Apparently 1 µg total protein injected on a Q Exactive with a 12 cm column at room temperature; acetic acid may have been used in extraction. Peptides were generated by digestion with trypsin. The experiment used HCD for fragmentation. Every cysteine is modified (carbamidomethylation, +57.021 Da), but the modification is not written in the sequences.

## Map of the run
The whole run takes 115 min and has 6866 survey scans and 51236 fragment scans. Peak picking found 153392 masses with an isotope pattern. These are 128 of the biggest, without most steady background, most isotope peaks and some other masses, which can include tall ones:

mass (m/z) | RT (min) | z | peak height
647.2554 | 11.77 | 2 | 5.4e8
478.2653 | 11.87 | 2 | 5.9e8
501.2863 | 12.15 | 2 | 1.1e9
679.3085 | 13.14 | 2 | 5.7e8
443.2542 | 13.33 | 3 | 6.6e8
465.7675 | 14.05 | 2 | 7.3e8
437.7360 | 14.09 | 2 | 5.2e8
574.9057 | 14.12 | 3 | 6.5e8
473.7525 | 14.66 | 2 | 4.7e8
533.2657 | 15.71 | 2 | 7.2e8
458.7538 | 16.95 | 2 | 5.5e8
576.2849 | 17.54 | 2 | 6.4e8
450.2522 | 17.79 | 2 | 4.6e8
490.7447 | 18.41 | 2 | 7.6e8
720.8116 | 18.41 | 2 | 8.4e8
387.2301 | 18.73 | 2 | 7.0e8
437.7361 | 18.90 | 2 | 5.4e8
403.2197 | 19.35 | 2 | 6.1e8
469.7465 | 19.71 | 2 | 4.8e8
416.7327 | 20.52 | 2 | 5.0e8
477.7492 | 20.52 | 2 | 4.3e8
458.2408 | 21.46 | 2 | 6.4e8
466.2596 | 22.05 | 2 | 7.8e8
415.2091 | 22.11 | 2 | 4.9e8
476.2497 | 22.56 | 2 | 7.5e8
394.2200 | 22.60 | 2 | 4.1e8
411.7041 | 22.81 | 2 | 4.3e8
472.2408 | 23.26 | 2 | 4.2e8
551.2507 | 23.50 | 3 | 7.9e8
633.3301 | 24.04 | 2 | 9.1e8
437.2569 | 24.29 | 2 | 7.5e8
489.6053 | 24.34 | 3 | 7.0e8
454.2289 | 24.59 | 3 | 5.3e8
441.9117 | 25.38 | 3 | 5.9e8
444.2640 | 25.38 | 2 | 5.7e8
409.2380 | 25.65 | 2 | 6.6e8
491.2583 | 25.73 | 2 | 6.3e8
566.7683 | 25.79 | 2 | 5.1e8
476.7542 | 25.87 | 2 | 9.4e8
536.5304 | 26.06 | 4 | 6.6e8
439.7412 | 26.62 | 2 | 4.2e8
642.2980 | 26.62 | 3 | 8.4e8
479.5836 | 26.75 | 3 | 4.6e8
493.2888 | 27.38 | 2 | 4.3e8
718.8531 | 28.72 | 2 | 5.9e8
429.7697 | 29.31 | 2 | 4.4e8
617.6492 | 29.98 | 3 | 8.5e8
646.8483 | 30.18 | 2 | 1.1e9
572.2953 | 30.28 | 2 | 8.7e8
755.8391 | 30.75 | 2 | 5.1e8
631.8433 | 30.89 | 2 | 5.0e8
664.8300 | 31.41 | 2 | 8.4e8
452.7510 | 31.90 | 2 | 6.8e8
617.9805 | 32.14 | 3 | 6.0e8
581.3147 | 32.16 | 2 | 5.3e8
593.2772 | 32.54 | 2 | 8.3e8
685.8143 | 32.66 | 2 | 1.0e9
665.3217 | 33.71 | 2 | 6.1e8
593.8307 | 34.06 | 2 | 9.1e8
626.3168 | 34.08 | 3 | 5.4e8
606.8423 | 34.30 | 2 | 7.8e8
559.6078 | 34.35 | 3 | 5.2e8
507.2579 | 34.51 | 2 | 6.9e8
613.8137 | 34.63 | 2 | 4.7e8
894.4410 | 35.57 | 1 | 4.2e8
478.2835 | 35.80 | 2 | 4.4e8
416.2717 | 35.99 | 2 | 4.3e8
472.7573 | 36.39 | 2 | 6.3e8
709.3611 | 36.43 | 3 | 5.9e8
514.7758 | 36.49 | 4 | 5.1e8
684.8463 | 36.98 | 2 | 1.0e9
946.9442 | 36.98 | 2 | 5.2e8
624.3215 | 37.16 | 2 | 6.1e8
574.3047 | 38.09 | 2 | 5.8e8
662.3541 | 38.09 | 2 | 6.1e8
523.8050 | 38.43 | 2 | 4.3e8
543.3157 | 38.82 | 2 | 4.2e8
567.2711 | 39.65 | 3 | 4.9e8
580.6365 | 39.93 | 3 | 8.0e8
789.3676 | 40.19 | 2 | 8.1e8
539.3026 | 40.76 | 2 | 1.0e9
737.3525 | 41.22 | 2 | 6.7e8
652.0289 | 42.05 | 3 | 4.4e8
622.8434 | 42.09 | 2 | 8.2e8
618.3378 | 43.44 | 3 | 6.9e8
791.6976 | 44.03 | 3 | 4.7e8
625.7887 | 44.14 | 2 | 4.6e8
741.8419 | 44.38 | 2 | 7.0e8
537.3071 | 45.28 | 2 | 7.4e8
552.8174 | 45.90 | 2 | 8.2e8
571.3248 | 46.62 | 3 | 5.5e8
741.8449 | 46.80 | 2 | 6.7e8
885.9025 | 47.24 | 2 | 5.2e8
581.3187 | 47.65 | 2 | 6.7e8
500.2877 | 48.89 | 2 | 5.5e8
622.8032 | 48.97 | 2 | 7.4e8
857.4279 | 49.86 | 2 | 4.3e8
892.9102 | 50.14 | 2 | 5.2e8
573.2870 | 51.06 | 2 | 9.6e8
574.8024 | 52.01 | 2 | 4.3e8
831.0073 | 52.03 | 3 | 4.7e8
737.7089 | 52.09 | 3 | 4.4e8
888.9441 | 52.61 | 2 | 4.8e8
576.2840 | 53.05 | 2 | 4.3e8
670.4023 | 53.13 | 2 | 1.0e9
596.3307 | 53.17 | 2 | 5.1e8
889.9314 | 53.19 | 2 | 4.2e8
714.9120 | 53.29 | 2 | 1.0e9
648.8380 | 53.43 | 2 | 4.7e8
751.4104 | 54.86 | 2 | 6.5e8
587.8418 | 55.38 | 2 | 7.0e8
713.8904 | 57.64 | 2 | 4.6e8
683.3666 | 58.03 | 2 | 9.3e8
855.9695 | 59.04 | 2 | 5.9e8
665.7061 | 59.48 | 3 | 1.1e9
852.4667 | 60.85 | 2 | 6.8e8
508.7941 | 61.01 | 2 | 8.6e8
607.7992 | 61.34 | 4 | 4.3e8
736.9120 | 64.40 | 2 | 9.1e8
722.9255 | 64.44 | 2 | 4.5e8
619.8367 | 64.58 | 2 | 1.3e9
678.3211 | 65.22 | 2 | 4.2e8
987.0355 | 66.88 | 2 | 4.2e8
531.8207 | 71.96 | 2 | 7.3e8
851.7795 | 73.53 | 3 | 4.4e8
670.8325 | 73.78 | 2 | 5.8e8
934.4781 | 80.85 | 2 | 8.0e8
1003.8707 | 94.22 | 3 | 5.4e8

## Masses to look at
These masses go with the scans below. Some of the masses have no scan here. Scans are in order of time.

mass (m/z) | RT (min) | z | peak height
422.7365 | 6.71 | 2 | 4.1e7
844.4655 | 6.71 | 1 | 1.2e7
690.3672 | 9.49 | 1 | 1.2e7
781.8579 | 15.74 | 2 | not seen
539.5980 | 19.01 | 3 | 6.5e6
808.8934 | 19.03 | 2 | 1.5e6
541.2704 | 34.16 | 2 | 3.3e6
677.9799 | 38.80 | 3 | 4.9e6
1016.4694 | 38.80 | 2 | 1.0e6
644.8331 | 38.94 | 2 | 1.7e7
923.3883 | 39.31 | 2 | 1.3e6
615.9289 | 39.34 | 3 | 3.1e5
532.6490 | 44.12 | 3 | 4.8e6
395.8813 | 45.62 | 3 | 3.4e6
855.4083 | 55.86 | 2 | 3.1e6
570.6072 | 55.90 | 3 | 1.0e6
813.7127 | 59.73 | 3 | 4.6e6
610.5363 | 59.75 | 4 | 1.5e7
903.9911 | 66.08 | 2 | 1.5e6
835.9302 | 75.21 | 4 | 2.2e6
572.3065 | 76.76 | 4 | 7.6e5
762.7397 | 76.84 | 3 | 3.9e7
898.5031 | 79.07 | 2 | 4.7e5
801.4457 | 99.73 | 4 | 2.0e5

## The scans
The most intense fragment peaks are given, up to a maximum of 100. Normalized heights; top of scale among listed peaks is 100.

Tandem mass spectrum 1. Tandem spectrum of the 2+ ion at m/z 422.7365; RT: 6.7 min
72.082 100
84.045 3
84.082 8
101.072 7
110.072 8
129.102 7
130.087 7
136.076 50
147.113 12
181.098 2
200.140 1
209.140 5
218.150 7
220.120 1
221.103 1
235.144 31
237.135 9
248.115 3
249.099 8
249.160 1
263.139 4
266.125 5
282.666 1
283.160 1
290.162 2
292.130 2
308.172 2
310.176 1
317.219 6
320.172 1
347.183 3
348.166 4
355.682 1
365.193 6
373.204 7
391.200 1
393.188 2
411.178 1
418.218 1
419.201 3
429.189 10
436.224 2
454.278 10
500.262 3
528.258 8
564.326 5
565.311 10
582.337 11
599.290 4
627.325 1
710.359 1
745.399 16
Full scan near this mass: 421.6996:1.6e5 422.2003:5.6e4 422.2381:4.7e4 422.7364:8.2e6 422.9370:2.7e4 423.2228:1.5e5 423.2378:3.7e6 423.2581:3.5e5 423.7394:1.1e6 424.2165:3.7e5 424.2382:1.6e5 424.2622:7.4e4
Putative peptide: VYQHVAK, 99%
Ion assignments: 72.082 = imm. V, 84.045 = imm. Q-NH3, 84.082 = imm. K-NH3, 101.072 = imm. Q, 110.072 = imm. H, 129.102 = y1-H2O, 130.087 = y1-NH3, 136.076 = imm. Y, 147.113 = y1, 200.140 = y2-H2O, 209.140 = HV-CO internal, 218.150 = y2, 235.144 = a2, 237.135 = HV internal, 263.139 = b2, 266.125 = QH internal, 283.160 = y5-NH3(2+), 292.130 = YQ internal, 308.172 = HVA internal, 317.219 = y3, 365.193 = QHV internal, 373.204 = y6(2+), 391.200 = b3, 429.189 = YQH internal, 454.278 = y4, 500.262 = a4, 528.258 = b4, 565.311 = y5-NH3, 582.337 = y5, 627.325 = b5, 745.399 = y6

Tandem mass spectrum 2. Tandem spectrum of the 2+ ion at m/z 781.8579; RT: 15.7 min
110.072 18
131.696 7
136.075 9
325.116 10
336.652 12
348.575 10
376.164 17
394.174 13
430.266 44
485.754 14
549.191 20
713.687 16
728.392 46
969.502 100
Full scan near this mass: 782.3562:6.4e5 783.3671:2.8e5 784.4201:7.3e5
Putative peptide: FDPKEHFNGPCSK, 50% / none of these, 50%
Ion assignments: 110.072 = imm. H, 376.164 = y3-H2O, 394.174 = y3

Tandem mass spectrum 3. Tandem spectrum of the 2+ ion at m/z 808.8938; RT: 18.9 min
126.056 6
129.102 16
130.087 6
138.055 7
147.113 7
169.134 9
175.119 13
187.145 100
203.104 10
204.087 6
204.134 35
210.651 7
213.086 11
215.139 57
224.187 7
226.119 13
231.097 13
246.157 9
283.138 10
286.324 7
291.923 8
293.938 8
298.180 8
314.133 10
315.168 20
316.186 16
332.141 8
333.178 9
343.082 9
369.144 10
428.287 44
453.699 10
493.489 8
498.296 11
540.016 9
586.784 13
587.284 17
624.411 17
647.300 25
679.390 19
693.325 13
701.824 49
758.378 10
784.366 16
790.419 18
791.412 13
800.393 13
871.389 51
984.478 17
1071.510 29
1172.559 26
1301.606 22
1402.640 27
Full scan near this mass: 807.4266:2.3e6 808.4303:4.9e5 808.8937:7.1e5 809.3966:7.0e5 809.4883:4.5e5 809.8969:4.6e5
Putative peptide: TLTETSLSHNAEEGK, 99%
Ion assignments: 129.102 = y1-H2O, 130.087 = y1-NH3, 147.113 = y1, 187.145 = a2, 203.104 = TE-CO internal, 204.134 = y2, 213.086 = TE-H2O internal, 215.139 = b2, 231.097 = TE internal, 298.180 = b3-H2O, 315.168 = y3-H2O, 316.186 = b3, 333.178 = y3, 586.784 = y11(2+), 587.284 = y11(2+) isotope, 647.300 = y6, 693.325 = y13-NH3(2+), 701.824 = y13(2+), 758.378 = y14(2+), 784.366 = y7, 800.393 = prec-NH3(2+), 871.389 = y8, 984.478 = y9, 1071.510 = y10, 1172.559 = y11, 1301.606 = y12, 1402.640 = y13

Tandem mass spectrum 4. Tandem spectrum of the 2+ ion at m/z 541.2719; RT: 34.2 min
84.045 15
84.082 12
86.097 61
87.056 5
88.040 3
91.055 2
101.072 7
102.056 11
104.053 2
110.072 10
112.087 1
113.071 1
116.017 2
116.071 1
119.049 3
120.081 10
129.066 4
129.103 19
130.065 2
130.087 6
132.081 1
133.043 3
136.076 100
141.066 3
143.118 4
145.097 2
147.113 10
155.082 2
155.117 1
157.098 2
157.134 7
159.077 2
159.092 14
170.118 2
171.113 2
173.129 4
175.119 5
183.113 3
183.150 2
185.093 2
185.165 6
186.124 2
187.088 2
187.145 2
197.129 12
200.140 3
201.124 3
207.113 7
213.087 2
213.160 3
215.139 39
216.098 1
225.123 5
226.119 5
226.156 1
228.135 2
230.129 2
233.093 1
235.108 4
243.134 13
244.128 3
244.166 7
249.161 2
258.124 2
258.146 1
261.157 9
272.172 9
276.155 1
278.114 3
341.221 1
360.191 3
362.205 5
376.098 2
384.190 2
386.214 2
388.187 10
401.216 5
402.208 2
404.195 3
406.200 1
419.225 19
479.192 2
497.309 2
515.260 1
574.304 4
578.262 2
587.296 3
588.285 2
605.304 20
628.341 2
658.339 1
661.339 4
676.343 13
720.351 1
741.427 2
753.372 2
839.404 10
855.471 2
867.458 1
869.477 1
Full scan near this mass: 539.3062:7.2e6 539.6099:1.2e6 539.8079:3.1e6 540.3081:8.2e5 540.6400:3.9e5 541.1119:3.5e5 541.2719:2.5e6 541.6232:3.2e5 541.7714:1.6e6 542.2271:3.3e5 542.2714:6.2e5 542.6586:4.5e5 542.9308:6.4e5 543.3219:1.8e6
Putative peptide: ELYAWGTNK, 99%
Ion assignments: 84.045 = imm. E-H2O, 84.082 = imm. K-NH3, 86.097 = imm. L/I, 87.056 = imm. N, 102.056 = a1, 129.103 = y1-H2O, 130.087 = y1-NH3, 136.076 = imm. Y, 141.066 = GT-H2O internal, 147.113 = y1, 159.077 = GT internal, 159.092 = imm. W, 207.113 = YA-CO internal, 215.139 = a2, 216.098 = TN internal, 225.123 = b2-H2O, 230.129 = AW-CO internal, 235.108 = YA internal, 243.134 = b2, 244.128 = y2-NH3, 258.124 = AW internal, 261.157 = y2, 362.205 = y3, 388.187 = b3-H2O, 401.216 = y4-H2O, 406.200 = b3, 419.225 = y4, 587.296 = y5-H2O, 588.285 = y5-NH3, 605.304 = y5, 658.339 = y6-H2O, 676.343 = y6, 839.404 = y7

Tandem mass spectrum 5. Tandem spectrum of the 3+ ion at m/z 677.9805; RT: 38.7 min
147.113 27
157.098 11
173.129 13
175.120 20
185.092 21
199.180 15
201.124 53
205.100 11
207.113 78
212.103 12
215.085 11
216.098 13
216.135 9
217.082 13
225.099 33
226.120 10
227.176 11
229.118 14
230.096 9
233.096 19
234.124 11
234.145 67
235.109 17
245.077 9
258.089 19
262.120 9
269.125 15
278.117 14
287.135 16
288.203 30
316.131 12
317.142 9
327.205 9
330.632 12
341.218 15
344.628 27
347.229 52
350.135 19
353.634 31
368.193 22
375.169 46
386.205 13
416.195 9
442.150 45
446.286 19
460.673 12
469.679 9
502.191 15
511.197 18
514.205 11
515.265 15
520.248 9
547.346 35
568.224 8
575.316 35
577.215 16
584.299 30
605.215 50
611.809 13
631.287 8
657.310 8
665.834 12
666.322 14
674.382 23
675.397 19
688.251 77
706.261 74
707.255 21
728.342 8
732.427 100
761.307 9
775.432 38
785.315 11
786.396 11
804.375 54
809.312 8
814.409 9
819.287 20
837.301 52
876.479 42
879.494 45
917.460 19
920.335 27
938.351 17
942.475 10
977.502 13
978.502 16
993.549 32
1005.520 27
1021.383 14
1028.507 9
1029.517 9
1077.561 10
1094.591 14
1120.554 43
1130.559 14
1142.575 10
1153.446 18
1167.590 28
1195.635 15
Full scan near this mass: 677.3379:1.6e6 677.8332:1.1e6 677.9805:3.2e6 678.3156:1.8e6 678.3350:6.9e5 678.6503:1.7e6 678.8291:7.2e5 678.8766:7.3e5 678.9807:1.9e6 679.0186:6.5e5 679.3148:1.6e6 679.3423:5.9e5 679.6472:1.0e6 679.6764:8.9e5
Putative peptide: HSGCYTMTTNFGQTVISK, 99%
Ion assignments: 147.113 = y1, 173.129 = TV-CO internal, 201.124 = TV internal, 205.100 = TM-CO internal, 215.085 = TM-H2O internal, 216.098 = TN internal, 216.135 = y2-H2O, 225.099 = b2, 233.096 = TM internal, 234.124 = NF-CO internal, 234.145 = y2, 262.120 = NF internal, 269.125 = GQT-H2O internal, 287.135 = GQT internal, 344.628 = b6-H2O(2+), 347.229 = y3, 353.634 = b6(2+), 386.205 = GQTV internal, 442.150 = b4, 460.673 = b8-H2O(2+), 469.679 = b8(2+), 511.197 = b9-H2O(2+), 547.346 = y5, 568.224 = b10-H2O(2+), 605.215 = b5, 688.251 = b6-H2O, 706.261 = b6, 732.427 = y7, 785.315 = b14-NH3(2+), 809.312 = a7, 819.287 = b7-H2O, 837.301 = b7, 879.494 = y8, 920.335 = b8-H2O, 938.351 = b8, 1021.383 = b9-H2O, 1077.561 = y10-NH3, 1094.591 = y10, 1153.446 = b10, 1195.635 = y11

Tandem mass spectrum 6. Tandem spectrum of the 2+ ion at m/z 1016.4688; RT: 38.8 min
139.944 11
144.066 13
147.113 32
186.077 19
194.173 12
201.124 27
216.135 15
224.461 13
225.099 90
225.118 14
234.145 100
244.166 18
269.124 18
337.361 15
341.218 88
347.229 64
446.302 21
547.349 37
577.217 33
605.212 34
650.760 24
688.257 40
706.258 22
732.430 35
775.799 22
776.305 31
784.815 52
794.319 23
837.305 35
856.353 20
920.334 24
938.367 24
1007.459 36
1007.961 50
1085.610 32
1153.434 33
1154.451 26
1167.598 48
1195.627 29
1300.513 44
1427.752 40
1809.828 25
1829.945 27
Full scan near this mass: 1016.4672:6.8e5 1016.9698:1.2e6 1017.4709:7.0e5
Same neutral mass as scan 5, in a different charge state and at about the same time. Shared peaks include that scan's b8, b10, y1, y2, y3, y5, y7 and y11.
Putative peptide: HSGCYTMTTNFGQTVISK, 99%
Ion assignments: 147.113 = y1, 201.124 = TV internal, 216.135 = y2-H2O, 225.099 = b2, 234.145 = y2, 347.229 = y3, 446.302 = y4, 547.349 = y5, 577.217 = b10(2+), 605.212 = b5, 650.760 = b11(2+), 688.257 = b6-H2O, 706.258 = b6, 732.430 = y7, 784.815 = b14-H2O(2+), 837.305 = b7, 920.334 = b8-H2O, 938.367 = b8, 1007.459 = prec-H2O(2+), 1007.961 = prec-NH3(2+), 1153.434 = b10, 1195.627 = y11, 1300.513 = b11

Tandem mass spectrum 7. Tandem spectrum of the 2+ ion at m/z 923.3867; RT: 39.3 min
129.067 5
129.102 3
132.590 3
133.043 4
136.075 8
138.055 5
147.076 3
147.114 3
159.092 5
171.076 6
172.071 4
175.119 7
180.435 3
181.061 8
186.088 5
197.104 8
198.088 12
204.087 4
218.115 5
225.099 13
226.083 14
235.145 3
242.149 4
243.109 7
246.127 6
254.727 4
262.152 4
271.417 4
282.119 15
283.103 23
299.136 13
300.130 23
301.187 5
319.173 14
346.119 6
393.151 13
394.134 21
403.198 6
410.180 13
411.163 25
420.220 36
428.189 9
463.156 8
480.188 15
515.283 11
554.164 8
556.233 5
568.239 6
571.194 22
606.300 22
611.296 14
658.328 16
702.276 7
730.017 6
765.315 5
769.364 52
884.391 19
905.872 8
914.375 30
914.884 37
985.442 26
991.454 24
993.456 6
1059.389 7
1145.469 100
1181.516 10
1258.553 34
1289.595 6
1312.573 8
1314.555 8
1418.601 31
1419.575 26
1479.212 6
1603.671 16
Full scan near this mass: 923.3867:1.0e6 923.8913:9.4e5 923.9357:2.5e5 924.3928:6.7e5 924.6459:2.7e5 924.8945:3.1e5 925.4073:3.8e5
Putative peptide: QNGQCICTDYWTGSR, 99%
Ion assignments: 133.043 = imm. C(cam), 136.075 = imm. Y, 159.092 = imm. W, 172.071 = NG internal, 175.119 = y1, 186.088 = GQ internal, 225.099 = b2-H2O, 226.083 = b2-NH3, 243.109 = b2, 262.152 = y2, 282.119 = b3-H2O, 283.103 = b3-NH3, 300.130 = b3, 319.173 = y3, 346.119 = GQC internal, 403.198 = y4-NH3, 410.180 = b4-H2O, 411.163 = b4-NH3, 420.220 = y4, 428.189 = b4, 571.194 = b5-NH3, 606.300 = y5, 765.315 = y12-NH3(2+), 769.364 = y6, 884.391 = y7, 914.375 = prec-H2O(2+), 914.884 = prec-H2O(2+) isotope, 985.442 = y8, 1145.469 = y9, 1258.553 = y10, 1603.671 = y13

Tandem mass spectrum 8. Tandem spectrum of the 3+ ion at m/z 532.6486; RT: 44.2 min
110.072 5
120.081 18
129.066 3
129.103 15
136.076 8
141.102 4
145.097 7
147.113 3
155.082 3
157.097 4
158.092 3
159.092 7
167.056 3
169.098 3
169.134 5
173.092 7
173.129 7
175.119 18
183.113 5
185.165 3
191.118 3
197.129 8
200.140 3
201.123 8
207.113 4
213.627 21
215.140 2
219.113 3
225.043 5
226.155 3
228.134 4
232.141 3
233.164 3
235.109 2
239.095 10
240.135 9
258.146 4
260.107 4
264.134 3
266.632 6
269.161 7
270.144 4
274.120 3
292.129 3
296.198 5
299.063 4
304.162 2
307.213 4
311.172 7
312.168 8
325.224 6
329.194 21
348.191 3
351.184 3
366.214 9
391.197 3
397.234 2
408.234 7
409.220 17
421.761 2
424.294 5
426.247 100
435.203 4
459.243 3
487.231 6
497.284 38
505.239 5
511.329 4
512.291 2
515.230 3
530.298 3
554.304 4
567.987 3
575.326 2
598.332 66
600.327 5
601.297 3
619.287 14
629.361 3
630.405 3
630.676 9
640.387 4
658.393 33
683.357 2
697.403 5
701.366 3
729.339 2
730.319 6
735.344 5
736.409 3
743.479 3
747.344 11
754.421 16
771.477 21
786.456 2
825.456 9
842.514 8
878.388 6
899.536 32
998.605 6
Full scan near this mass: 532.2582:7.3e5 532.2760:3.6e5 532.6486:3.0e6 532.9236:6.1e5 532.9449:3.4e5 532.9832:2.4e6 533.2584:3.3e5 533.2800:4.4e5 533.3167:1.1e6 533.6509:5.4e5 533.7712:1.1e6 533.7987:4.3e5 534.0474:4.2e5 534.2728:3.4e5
Putative peptide: KPVVSFIAGVTAPPGR, 99%
Ion assignments: 120.081 = imm. F, 129.066 = AG internal, 129.103 = GV-CO internal, 141.102 = AP-CO internal, 145.097 = TA-CO internal, 155.082 = PG internal, 157.097 = GV internal, 158.092 = y1-NH3, 169.098 = AP internal, 169.134 = PV-CO internal, 173.092 = TA internal, 173.129 = VT-CO internal, 175.119 = y1, 183.113 = VT-H2O internal, 197.129 = PV internal, 201.123 = VT internal, 207.113 = SF-CO internal, 213.627 = y4(2+), 226.155 = b2, 228.134 = AGV internal, 232.141 = y2, 235.109 = SF internal, 240.135 = GVT-H2O internal, 258.146 = GVT internal, 270.144 = TAP internal, 296.198 = PVV internal, 307.213 = b3-H2O, 312.168 = y3-NH3, 325.224 = b3, 329.194 = y3, 348.191 = SFI internal, 408.234 = y4-H2O, 409.220 = y4-NH3, 421.761 = b8(2+), 424.294 = b4, 426.247 = y4, 497.284 = y5, 511.329 = b5, 530.298 = PVVSF internal, 598.332 = y6, 640.387 = b6-H2O, 658.393 = b6, 697.403 = y7, 736.409 = y8-H2O, 743.479 = a7, 754.421 = y8, 771.477 = b7, 825.456 = y9, 842.514 = b8, 899.536 = b9, 998.605 = b10

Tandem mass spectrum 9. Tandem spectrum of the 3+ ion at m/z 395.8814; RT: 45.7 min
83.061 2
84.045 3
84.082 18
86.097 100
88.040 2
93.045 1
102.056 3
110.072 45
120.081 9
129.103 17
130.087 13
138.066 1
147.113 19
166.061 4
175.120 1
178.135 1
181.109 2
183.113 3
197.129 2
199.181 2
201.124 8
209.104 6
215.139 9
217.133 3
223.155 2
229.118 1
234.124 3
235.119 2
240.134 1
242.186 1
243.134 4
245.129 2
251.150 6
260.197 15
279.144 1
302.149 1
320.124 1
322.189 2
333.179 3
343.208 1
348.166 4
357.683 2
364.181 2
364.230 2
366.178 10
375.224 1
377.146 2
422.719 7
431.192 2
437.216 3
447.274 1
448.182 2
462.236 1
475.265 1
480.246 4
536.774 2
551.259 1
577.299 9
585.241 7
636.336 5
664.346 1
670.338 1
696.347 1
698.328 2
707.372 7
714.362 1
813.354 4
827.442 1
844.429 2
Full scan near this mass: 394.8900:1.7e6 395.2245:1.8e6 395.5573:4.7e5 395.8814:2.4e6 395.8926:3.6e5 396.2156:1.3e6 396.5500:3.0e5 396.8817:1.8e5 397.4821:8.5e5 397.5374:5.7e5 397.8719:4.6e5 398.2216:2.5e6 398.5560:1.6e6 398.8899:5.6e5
Putative peptide: LDIHAGGFDLK, 99%
Ion assignments: 84.082 = imm. K-NH3, 86.097 = imm. L/I, 88.040 = imm. D, 110.072 = imm. H, 120.081 = imm. F, 129.103 = y1-H2O, 130.087 = y1-NH3, 147.113 = y1, 181.109 = HA-CO internal, 201.124 = a2, 209.104 = HA internal, 223.155 = IH-CO internal, 229.118 = b2, 240.134 = b4(2+), 242.186 = y2-H2O, 251.150 = IH internal, 260.197 = y2, 320.124 = GFD internal, 322.189 = IHA internal, 366.178 = DIH internal, 375.224 = y3, 377.146 = GGFD internal, 422.719 = y8(2+), 437.216 = DIHA internal, 536.774 = y10(2+), 636.336 = y6, 664.346 = b7, 707.372 = y7, 844.429 = y8
Likely interfering peptide: IELLHPFGEK/3 at m/z 394.89, with 243.134 = b2, 333.179 = y3, 480.246 = y4, 577.299 = y5, 714.362 = y6, 827.442 = y7

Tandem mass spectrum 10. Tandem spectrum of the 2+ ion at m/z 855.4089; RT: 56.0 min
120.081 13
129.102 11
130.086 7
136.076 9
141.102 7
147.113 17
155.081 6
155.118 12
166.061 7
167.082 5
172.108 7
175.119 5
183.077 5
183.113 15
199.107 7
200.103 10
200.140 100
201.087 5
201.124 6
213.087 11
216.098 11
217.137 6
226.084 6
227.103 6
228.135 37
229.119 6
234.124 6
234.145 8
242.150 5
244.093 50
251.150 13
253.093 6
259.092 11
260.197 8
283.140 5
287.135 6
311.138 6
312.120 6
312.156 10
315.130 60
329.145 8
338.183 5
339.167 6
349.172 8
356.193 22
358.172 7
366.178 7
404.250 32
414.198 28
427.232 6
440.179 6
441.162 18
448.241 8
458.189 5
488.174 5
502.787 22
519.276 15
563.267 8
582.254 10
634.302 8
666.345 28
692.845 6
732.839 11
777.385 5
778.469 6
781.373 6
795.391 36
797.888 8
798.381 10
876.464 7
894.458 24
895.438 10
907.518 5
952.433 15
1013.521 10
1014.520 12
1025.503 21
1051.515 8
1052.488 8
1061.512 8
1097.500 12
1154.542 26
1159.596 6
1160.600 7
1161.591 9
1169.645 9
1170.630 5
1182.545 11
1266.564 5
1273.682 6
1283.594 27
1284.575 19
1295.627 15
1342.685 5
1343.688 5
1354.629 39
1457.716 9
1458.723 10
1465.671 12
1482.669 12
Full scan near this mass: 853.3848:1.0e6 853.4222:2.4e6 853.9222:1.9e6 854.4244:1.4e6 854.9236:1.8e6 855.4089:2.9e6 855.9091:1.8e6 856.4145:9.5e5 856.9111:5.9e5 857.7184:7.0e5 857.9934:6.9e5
Putative peptide: NIQAEEMVEFDSGIK, 99%
Ion assignments: 120.081 = imm. F, 129.102 = y1-H2O, 130.086 = y1-NH3, 147.113 = y1, 172.108 = QA-CO internal, 183.077 = AE-H2O internal, 200.103 = QA internal, 200.140 = a2, 201.087 = AE internal, 201.124 = VE-CO internal, 228.135 = b2, 229.119 = VE internal, 242.150 = IQ internal, 259.092 = EE internal, 260.197 = y2, 329.145 = QAE internal, 338.183 = b3-H2O, 339.167 = b3-NH3, 356.193 = b3, 404.250 = y4, 427.232 = b4, 458.189 = QAEE internal, 519.276 = y5, 666.345 = y6, 732.839 = y13-H2O(2+), 777.385 = y7-H2O, 795.391 = y7, 798.381 = y14(2+), 894.458 = y8, 1025.503 = y9, 1154.542 = y10, 1266.564 = y11-NH3, 1283.594 = y11, 1354.629 = y12, 1465.671 = y13-NH3, 1482.669 = y13

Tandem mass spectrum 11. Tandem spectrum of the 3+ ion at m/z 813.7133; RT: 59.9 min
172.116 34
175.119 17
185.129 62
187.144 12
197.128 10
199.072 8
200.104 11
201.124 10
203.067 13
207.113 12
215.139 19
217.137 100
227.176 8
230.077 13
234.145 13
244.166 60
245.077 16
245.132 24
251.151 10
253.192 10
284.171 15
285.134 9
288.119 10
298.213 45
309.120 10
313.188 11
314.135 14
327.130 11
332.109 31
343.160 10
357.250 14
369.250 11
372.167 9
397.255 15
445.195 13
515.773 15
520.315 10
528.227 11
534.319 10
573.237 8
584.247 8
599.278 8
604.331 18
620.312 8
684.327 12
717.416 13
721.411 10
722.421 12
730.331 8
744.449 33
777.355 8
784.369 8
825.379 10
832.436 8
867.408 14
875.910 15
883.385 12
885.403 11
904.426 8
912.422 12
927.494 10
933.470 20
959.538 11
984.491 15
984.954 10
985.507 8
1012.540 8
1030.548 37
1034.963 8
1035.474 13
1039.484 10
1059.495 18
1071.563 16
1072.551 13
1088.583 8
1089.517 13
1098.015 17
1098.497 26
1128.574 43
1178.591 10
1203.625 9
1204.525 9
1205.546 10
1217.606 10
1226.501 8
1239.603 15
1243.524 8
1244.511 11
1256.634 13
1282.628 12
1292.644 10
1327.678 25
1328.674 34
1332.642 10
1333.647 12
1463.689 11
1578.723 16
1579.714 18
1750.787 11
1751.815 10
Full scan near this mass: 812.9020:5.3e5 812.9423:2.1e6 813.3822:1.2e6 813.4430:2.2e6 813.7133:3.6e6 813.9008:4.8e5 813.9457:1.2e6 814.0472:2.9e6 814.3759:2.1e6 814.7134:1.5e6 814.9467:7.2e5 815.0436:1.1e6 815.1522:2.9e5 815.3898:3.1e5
Putative peptide: MLSDELTADMDEETNPLHLHK, 99%
Ion assignments: 217.137 = a2, 245.132 = b2, 284.171 = y2, 288.119 = TAD internal, 332.109 = SDE internal, 397.255 = y3, 534.319 = y4, 744.449 = y6, 825.379 = y14(2+), 867.408 = y15-NH3(2+), 875.910 = y15(2+), 959.538 = y8, 1071.563 = y9-NH3, 1088.583 = y9, 1098.015 = y19(2+), 1217.606 = y10, 1332.642 = y11, 1333.647 = y11 isotope, 1463.689 = y12, 1578.723 = y13, 1579.714 = y13 isotope, 1750.787 = y15
Likely interfering peptide: ALIAQGSGPYFYLPK/2 at m/z 812.94, with 185.129 = b2, 244.166 = y2, 298.213 = b3, 357.250 = y3, 369.250 = b4, 520.315 = y4, 927.494 = y7, 1128.574 = y10, 1256.634 = y11

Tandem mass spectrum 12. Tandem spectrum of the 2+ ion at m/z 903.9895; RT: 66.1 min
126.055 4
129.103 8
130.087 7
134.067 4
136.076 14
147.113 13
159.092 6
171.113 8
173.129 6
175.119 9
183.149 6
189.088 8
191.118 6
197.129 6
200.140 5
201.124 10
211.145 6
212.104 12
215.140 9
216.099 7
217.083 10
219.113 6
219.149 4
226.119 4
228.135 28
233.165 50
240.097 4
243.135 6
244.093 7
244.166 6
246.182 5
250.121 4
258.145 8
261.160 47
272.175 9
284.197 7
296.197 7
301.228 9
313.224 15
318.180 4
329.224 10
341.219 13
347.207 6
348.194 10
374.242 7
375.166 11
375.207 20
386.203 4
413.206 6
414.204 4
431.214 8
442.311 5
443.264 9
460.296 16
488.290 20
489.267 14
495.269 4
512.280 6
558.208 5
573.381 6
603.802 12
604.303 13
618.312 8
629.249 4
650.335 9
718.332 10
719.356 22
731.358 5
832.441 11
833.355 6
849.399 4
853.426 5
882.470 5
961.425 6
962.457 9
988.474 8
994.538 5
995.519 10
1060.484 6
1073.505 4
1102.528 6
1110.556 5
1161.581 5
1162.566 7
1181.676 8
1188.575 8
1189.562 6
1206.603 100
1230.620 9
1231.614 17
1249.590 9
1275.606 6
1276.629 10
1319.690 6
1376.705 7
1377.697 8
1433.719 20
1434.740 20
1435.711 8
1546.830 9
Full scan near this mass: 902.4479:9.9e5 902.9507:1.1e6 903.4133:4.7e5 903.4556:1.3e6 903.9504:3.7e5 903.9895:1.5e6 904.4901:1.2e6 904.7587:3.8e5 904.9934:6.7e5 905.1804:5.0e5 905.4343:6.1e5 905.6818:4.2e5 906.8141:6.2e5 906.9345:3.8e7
Putative peptide: IFIGGLPNYLTEDQVK, 99%
Ion assignments: 129.103 = y1-H2O, 130.087 = y1-NH3, 136.076 = imm. Y, 147.113 = y1, 228.135 = IGG internal, 233.165 = a2, 246.182 = y2, 261.160 = b2, 318.180 = FIG internal, 341.219 = IGGL internal, 374.242 = b3, 375.166 = PNY internal, 460.296 = a5, 488.290 = b5, 489.267 = y4, 603.802 = y10(2+), 604.303 = y10(2+) isotope, 618.312 = y5, 719.356 = y6, 832.441 = y7, 995.519 = y8, 1188.575 = y10-H2O, 1189.562 = y10-NH3, 1206.603 = y10, 1319.690 = y11, 1376.705 = y12, 1377.697 = y12 isotope, 1433.719 = b13, 1546.830 = y14

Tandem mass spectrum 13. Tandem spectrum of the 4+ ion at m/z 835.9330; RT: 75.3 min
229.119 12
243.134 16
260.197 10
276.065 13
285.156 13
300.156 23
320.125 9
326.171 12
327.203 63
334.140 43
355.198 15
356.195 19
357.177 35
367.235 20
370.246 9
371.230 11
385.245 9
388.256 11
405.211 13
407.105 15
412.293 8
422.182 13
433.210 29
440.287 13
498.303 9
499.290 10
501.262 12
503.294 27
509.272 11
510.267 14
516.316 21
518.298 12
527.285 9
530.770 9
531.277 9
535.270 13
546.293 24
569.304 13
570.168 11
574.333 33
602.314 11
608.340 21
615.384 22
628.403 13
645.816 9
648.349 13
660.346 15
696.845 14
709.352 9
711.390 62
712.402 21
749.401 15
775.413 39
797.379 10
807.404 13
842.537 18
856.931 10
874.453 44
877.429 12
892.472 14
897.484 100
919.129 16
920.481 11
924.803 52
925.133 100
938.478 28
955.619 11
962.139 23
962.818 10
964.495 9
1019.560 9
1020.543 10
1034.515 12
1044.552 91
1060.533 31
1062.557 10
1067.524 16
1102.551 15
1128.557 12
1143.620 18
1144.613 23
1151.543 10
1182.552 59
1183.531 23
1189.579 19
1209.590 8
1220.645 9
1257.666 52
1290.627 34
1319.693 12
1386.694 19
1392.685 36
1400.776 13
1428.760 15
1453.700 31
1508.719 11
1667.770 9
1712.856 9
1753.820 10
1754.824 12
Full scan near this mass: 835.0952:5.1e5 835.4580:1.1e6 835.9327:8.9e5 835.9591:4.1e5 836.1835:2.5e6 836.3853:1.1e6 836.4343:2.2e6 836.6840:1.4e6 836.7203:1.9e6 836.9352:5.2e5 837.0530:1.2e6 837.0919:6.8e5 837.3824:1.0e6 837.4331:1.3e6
Putative peptide: IVNLEPGTVVDHTIVSNVYTEWYHASAVAR, 90%
Ion assignments: 327.203 = b3, 355.198 = PGTV internal, 356.195 = y7(2+), 357.177 = NLE internal, 412.293 = a4, 440.287 = b4, 503.294 = y5, 530.770 = y9(2+), 574.333 = y6, 645.816 = y11(2+), 711.390 = y7, 874.453 = y8, 877.429 = y15(2+), 924.803 = y25(3+), 925.133 = y25(3+) isotope, 1060.533 = y9, 1102.551 = y19(2+), 1151.543 = y20-NH3(2+), 1189.579 = y10, 1209.590 = y21(2+), 1290.627 = y11, 1386.694 = y25(2+), 1453.700 = y12, 1753.820 = y15, 1754.824 = y15 isotope
Likely interfering peptide: GFEVLYMCDPIDEYCVQQLK/3 at m/z 836.38, with 260.197 = y2, 334.140 = b3, 388.256 = y3, 433.210 = b4, 516.316 = y4, 546.293 = b5, 615.384 = y5, 709.352 = b6, 775.413 = y6, 938.478 = y7, 1067.524 = y8, 1182.552 = y9, 1392.685 = y11

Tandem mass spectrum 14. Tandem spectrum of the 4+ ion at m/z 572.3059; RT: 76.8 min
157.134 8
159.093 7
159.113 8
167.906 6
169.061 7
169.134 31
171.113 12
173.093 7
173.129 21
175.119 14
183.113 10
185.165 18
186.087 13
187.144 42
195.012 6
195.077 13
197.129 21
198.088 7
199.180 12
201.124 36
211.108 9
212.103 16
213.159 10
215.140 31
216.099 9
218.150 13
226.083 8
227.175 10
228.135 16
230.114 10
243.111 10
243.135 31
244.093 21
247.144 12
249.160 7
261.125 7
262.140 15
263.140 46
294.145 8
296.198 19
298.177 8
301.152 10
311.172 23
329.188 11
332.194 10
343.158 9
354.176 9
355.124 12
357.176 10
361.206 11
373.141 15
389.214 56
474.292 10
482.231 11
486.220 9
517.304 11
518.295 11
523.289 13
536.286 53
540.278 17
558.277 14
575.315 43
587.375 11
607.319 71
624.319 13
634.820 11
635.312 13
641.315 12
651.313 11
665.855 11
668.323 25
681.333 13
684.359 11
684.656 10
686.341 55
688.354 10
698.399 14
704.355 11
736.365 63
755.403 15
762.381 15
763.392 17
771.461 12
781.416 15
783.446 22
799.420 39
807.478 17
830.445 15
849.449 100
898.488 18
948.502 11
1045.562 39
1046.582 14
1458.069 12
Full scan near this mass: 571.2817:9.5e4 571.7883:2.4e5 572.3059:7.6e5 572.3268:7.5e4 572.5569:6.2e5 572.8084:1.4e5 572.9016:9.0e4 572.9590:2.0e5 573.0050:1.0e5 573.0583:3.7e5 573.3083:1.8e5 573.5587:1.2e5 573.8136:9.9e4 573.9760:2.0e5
Putative peptide: VTLEDQIVQTNPVLEAFGNAK, 99%
Ion assignments: 173.129 = a2, 183.113 = b2-H2O, 201.124 = b2, 218.150 = y2, 243.111 = GNA internal, 296.198 = b3-H2O, 311.172 = NPV internal, 332.194 = y3, 357.176 = DQI internal, 389.214 = y4, 486.220 = LEDQ internal, 523.289 = y10(2+), 536.286 = y5, 558.277 = b5, 607.319 = y6, 668.323 = b6-H2O, 686.341 = b6, 736.365 = y7, 781.416 = b7-H2O, 799.420 = b7, 849.449 = y8, 898.488 = b8, 1045.562 = y10

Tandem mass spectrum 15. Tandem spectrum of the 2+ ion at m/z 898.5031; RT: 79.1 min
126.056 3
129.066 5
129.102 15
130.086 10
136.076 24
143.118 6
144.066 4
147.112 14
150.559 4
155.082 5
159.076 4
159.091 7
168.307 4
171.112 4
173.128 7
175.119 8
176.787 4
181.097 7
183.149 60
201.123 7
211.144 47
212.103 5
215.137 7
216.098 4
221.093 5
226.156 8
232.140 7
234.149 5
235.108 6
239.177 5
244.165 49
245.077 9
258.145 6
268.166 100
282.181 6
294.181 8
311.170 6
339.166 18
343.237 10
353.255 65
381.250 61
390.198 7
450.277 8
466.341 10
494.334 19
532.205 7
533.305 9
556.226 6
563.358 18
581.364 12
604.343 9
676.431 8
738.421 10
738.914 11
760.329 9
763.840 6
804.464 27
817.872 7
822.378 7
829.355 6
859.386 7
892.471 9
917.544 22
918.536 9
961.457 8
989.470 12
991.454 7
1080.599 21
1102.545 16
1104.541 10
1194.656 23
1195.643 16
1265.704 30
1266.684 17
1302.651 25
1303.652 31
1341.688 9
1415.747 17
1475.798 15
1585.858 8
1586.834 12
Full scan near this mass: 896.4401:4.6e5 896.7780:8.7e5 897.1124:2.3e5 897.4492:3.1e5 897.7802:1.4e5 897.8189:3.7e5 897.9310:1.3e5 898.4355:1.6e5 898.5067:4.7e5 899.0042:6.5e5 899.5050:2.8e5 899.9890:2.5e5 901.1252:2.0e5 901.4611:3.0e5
Putative peptide: PLGIISILDEECIVPK, 99%
Ion assignments: 129.102 = y1-H2O, 130.086 = y1-NH3, 143.118 = LG-CO internal, 147.112 = y1, 171.112 = LG internal, 173.128 = IS-CO internal, 183.149 = a2, 201.123 = IS internal, 211.144 = b2, 226.156 = y2-H2O, 244.165 = y2, 245.077 = DE internal, 268.166 = b3, 343.237 = y3, 353.255 = a4, 381.250 = b4, 466.341 = a5, 494.334 = b5, 532.205 = EECI internal, 563.358 = b6-H2O, 581.364 = b6, 989.470 = y8, 1102.545 = y9, 1302.651 = y11, 1303.652 = y11 isotope, 1415.747 = y12, 1585.858 = y14

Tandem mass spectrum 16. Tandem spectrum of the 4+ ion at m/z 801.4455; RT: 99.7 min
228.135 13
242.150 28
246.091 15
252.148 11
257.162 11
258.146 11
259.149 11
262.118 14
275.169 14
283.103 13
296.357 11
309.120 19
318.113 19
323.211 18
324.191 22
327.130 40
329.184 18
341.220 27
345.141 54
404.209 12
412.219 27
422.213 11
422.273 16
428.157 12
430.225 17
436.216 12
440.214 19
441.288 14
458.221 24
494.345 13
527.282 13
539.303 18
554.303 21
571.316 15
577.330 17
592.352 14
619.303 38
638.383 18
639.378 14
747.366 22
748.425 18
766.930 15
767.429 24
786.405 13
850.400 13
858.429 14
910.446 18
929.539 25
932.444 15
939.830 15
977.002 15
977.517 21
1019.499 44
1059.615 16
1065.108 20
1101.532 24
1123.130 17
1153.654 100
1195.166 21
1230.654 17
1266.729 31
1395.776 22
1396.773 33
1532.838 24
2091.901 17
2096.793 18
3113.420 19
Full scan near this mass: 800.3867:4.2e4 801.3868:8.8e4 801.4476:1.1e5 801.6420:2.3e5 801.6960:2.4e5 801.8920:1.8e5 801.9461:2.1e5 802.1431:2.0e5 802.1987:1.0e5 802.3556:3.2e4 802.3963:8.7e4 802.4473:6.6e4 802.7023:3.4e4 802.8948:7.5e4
Putative peptide: ETNILATAFNNGVIVLHEIPSFALVHNLR, 90%
Ion assignments: 327.130 = b3-H2O, 329.184 = TNI internal, 341.220 = NIL internal, 345.141 = b3, 440.214 = b4-H2O, 458.221 = b4, 539.303 = y4, 571.316 = b5, 577.330 = y10(2+), 638.383 = y5, 766.930 = y13(2+), 767.429 = y13(2+) isotope, 929.539 = y16(2+), 1153.654 = y10, 1195.166 = y21(2+), 1266.729 = y11, 1395.776 = y12, 1396.773 = y12 isotope, 1532.838 = y13

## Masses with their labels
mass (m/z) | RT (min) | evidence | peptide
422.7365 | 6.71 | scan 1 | VYQHVAK
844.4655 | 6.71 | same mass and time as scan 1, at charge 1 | VYQHVAK
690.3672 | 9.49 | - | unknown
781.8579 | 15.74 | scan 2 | FDPKEHFNGPCSK (only a guess)
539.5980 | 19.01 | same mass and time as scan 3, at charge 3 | TLTETSLSHNAEEGK
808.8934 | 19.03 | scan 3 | TLTETSLSHNAEEGK
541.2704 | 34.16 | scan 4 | ELYAWGTNK
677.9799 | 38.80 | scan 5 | HSGCYTMTTNFGQTVISK
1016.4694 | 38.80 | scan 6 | HSGCYTMTTNFGQTVISK
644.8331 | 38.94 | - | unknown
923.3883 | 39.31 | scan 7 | QNGQCICTDYWTGSR
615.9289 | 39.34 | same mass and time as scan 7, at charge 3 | QNGQCICTDYWTGSR
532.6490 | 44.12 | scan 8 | KPVVSFIAGVTAPPGR
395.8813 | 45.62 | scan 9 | LDIHAGGFDLK
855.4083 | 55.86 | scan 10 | NIQAEEMVEFDSGIK
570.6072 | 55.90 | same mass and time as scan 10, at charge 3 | NIQAEEMVEFDSGIK
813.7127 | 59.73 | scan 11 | MLSDELTADMDEETNPLHLHK
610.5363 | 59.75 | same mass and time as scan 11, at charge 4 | MLSDELTADMDEETNPLHLHK
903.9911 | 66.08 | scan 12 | IFIGGLPNYLTEDQVK
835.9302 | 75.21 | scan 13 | IVNLEPGTVVDHTIVSNVYTEWYHASAVAR
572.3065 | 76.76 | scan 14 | VTLEDQIVQTNPVLEAFGNAK
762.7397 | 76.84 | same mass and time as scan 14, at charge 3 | VTLEDQIVQTNPVLEAFGNAK
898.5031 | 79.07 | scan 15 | PLGIISILDEECIVPK
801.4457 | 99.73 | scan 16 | ETNILATAFNNGVIVLHEIPSFALVHNLR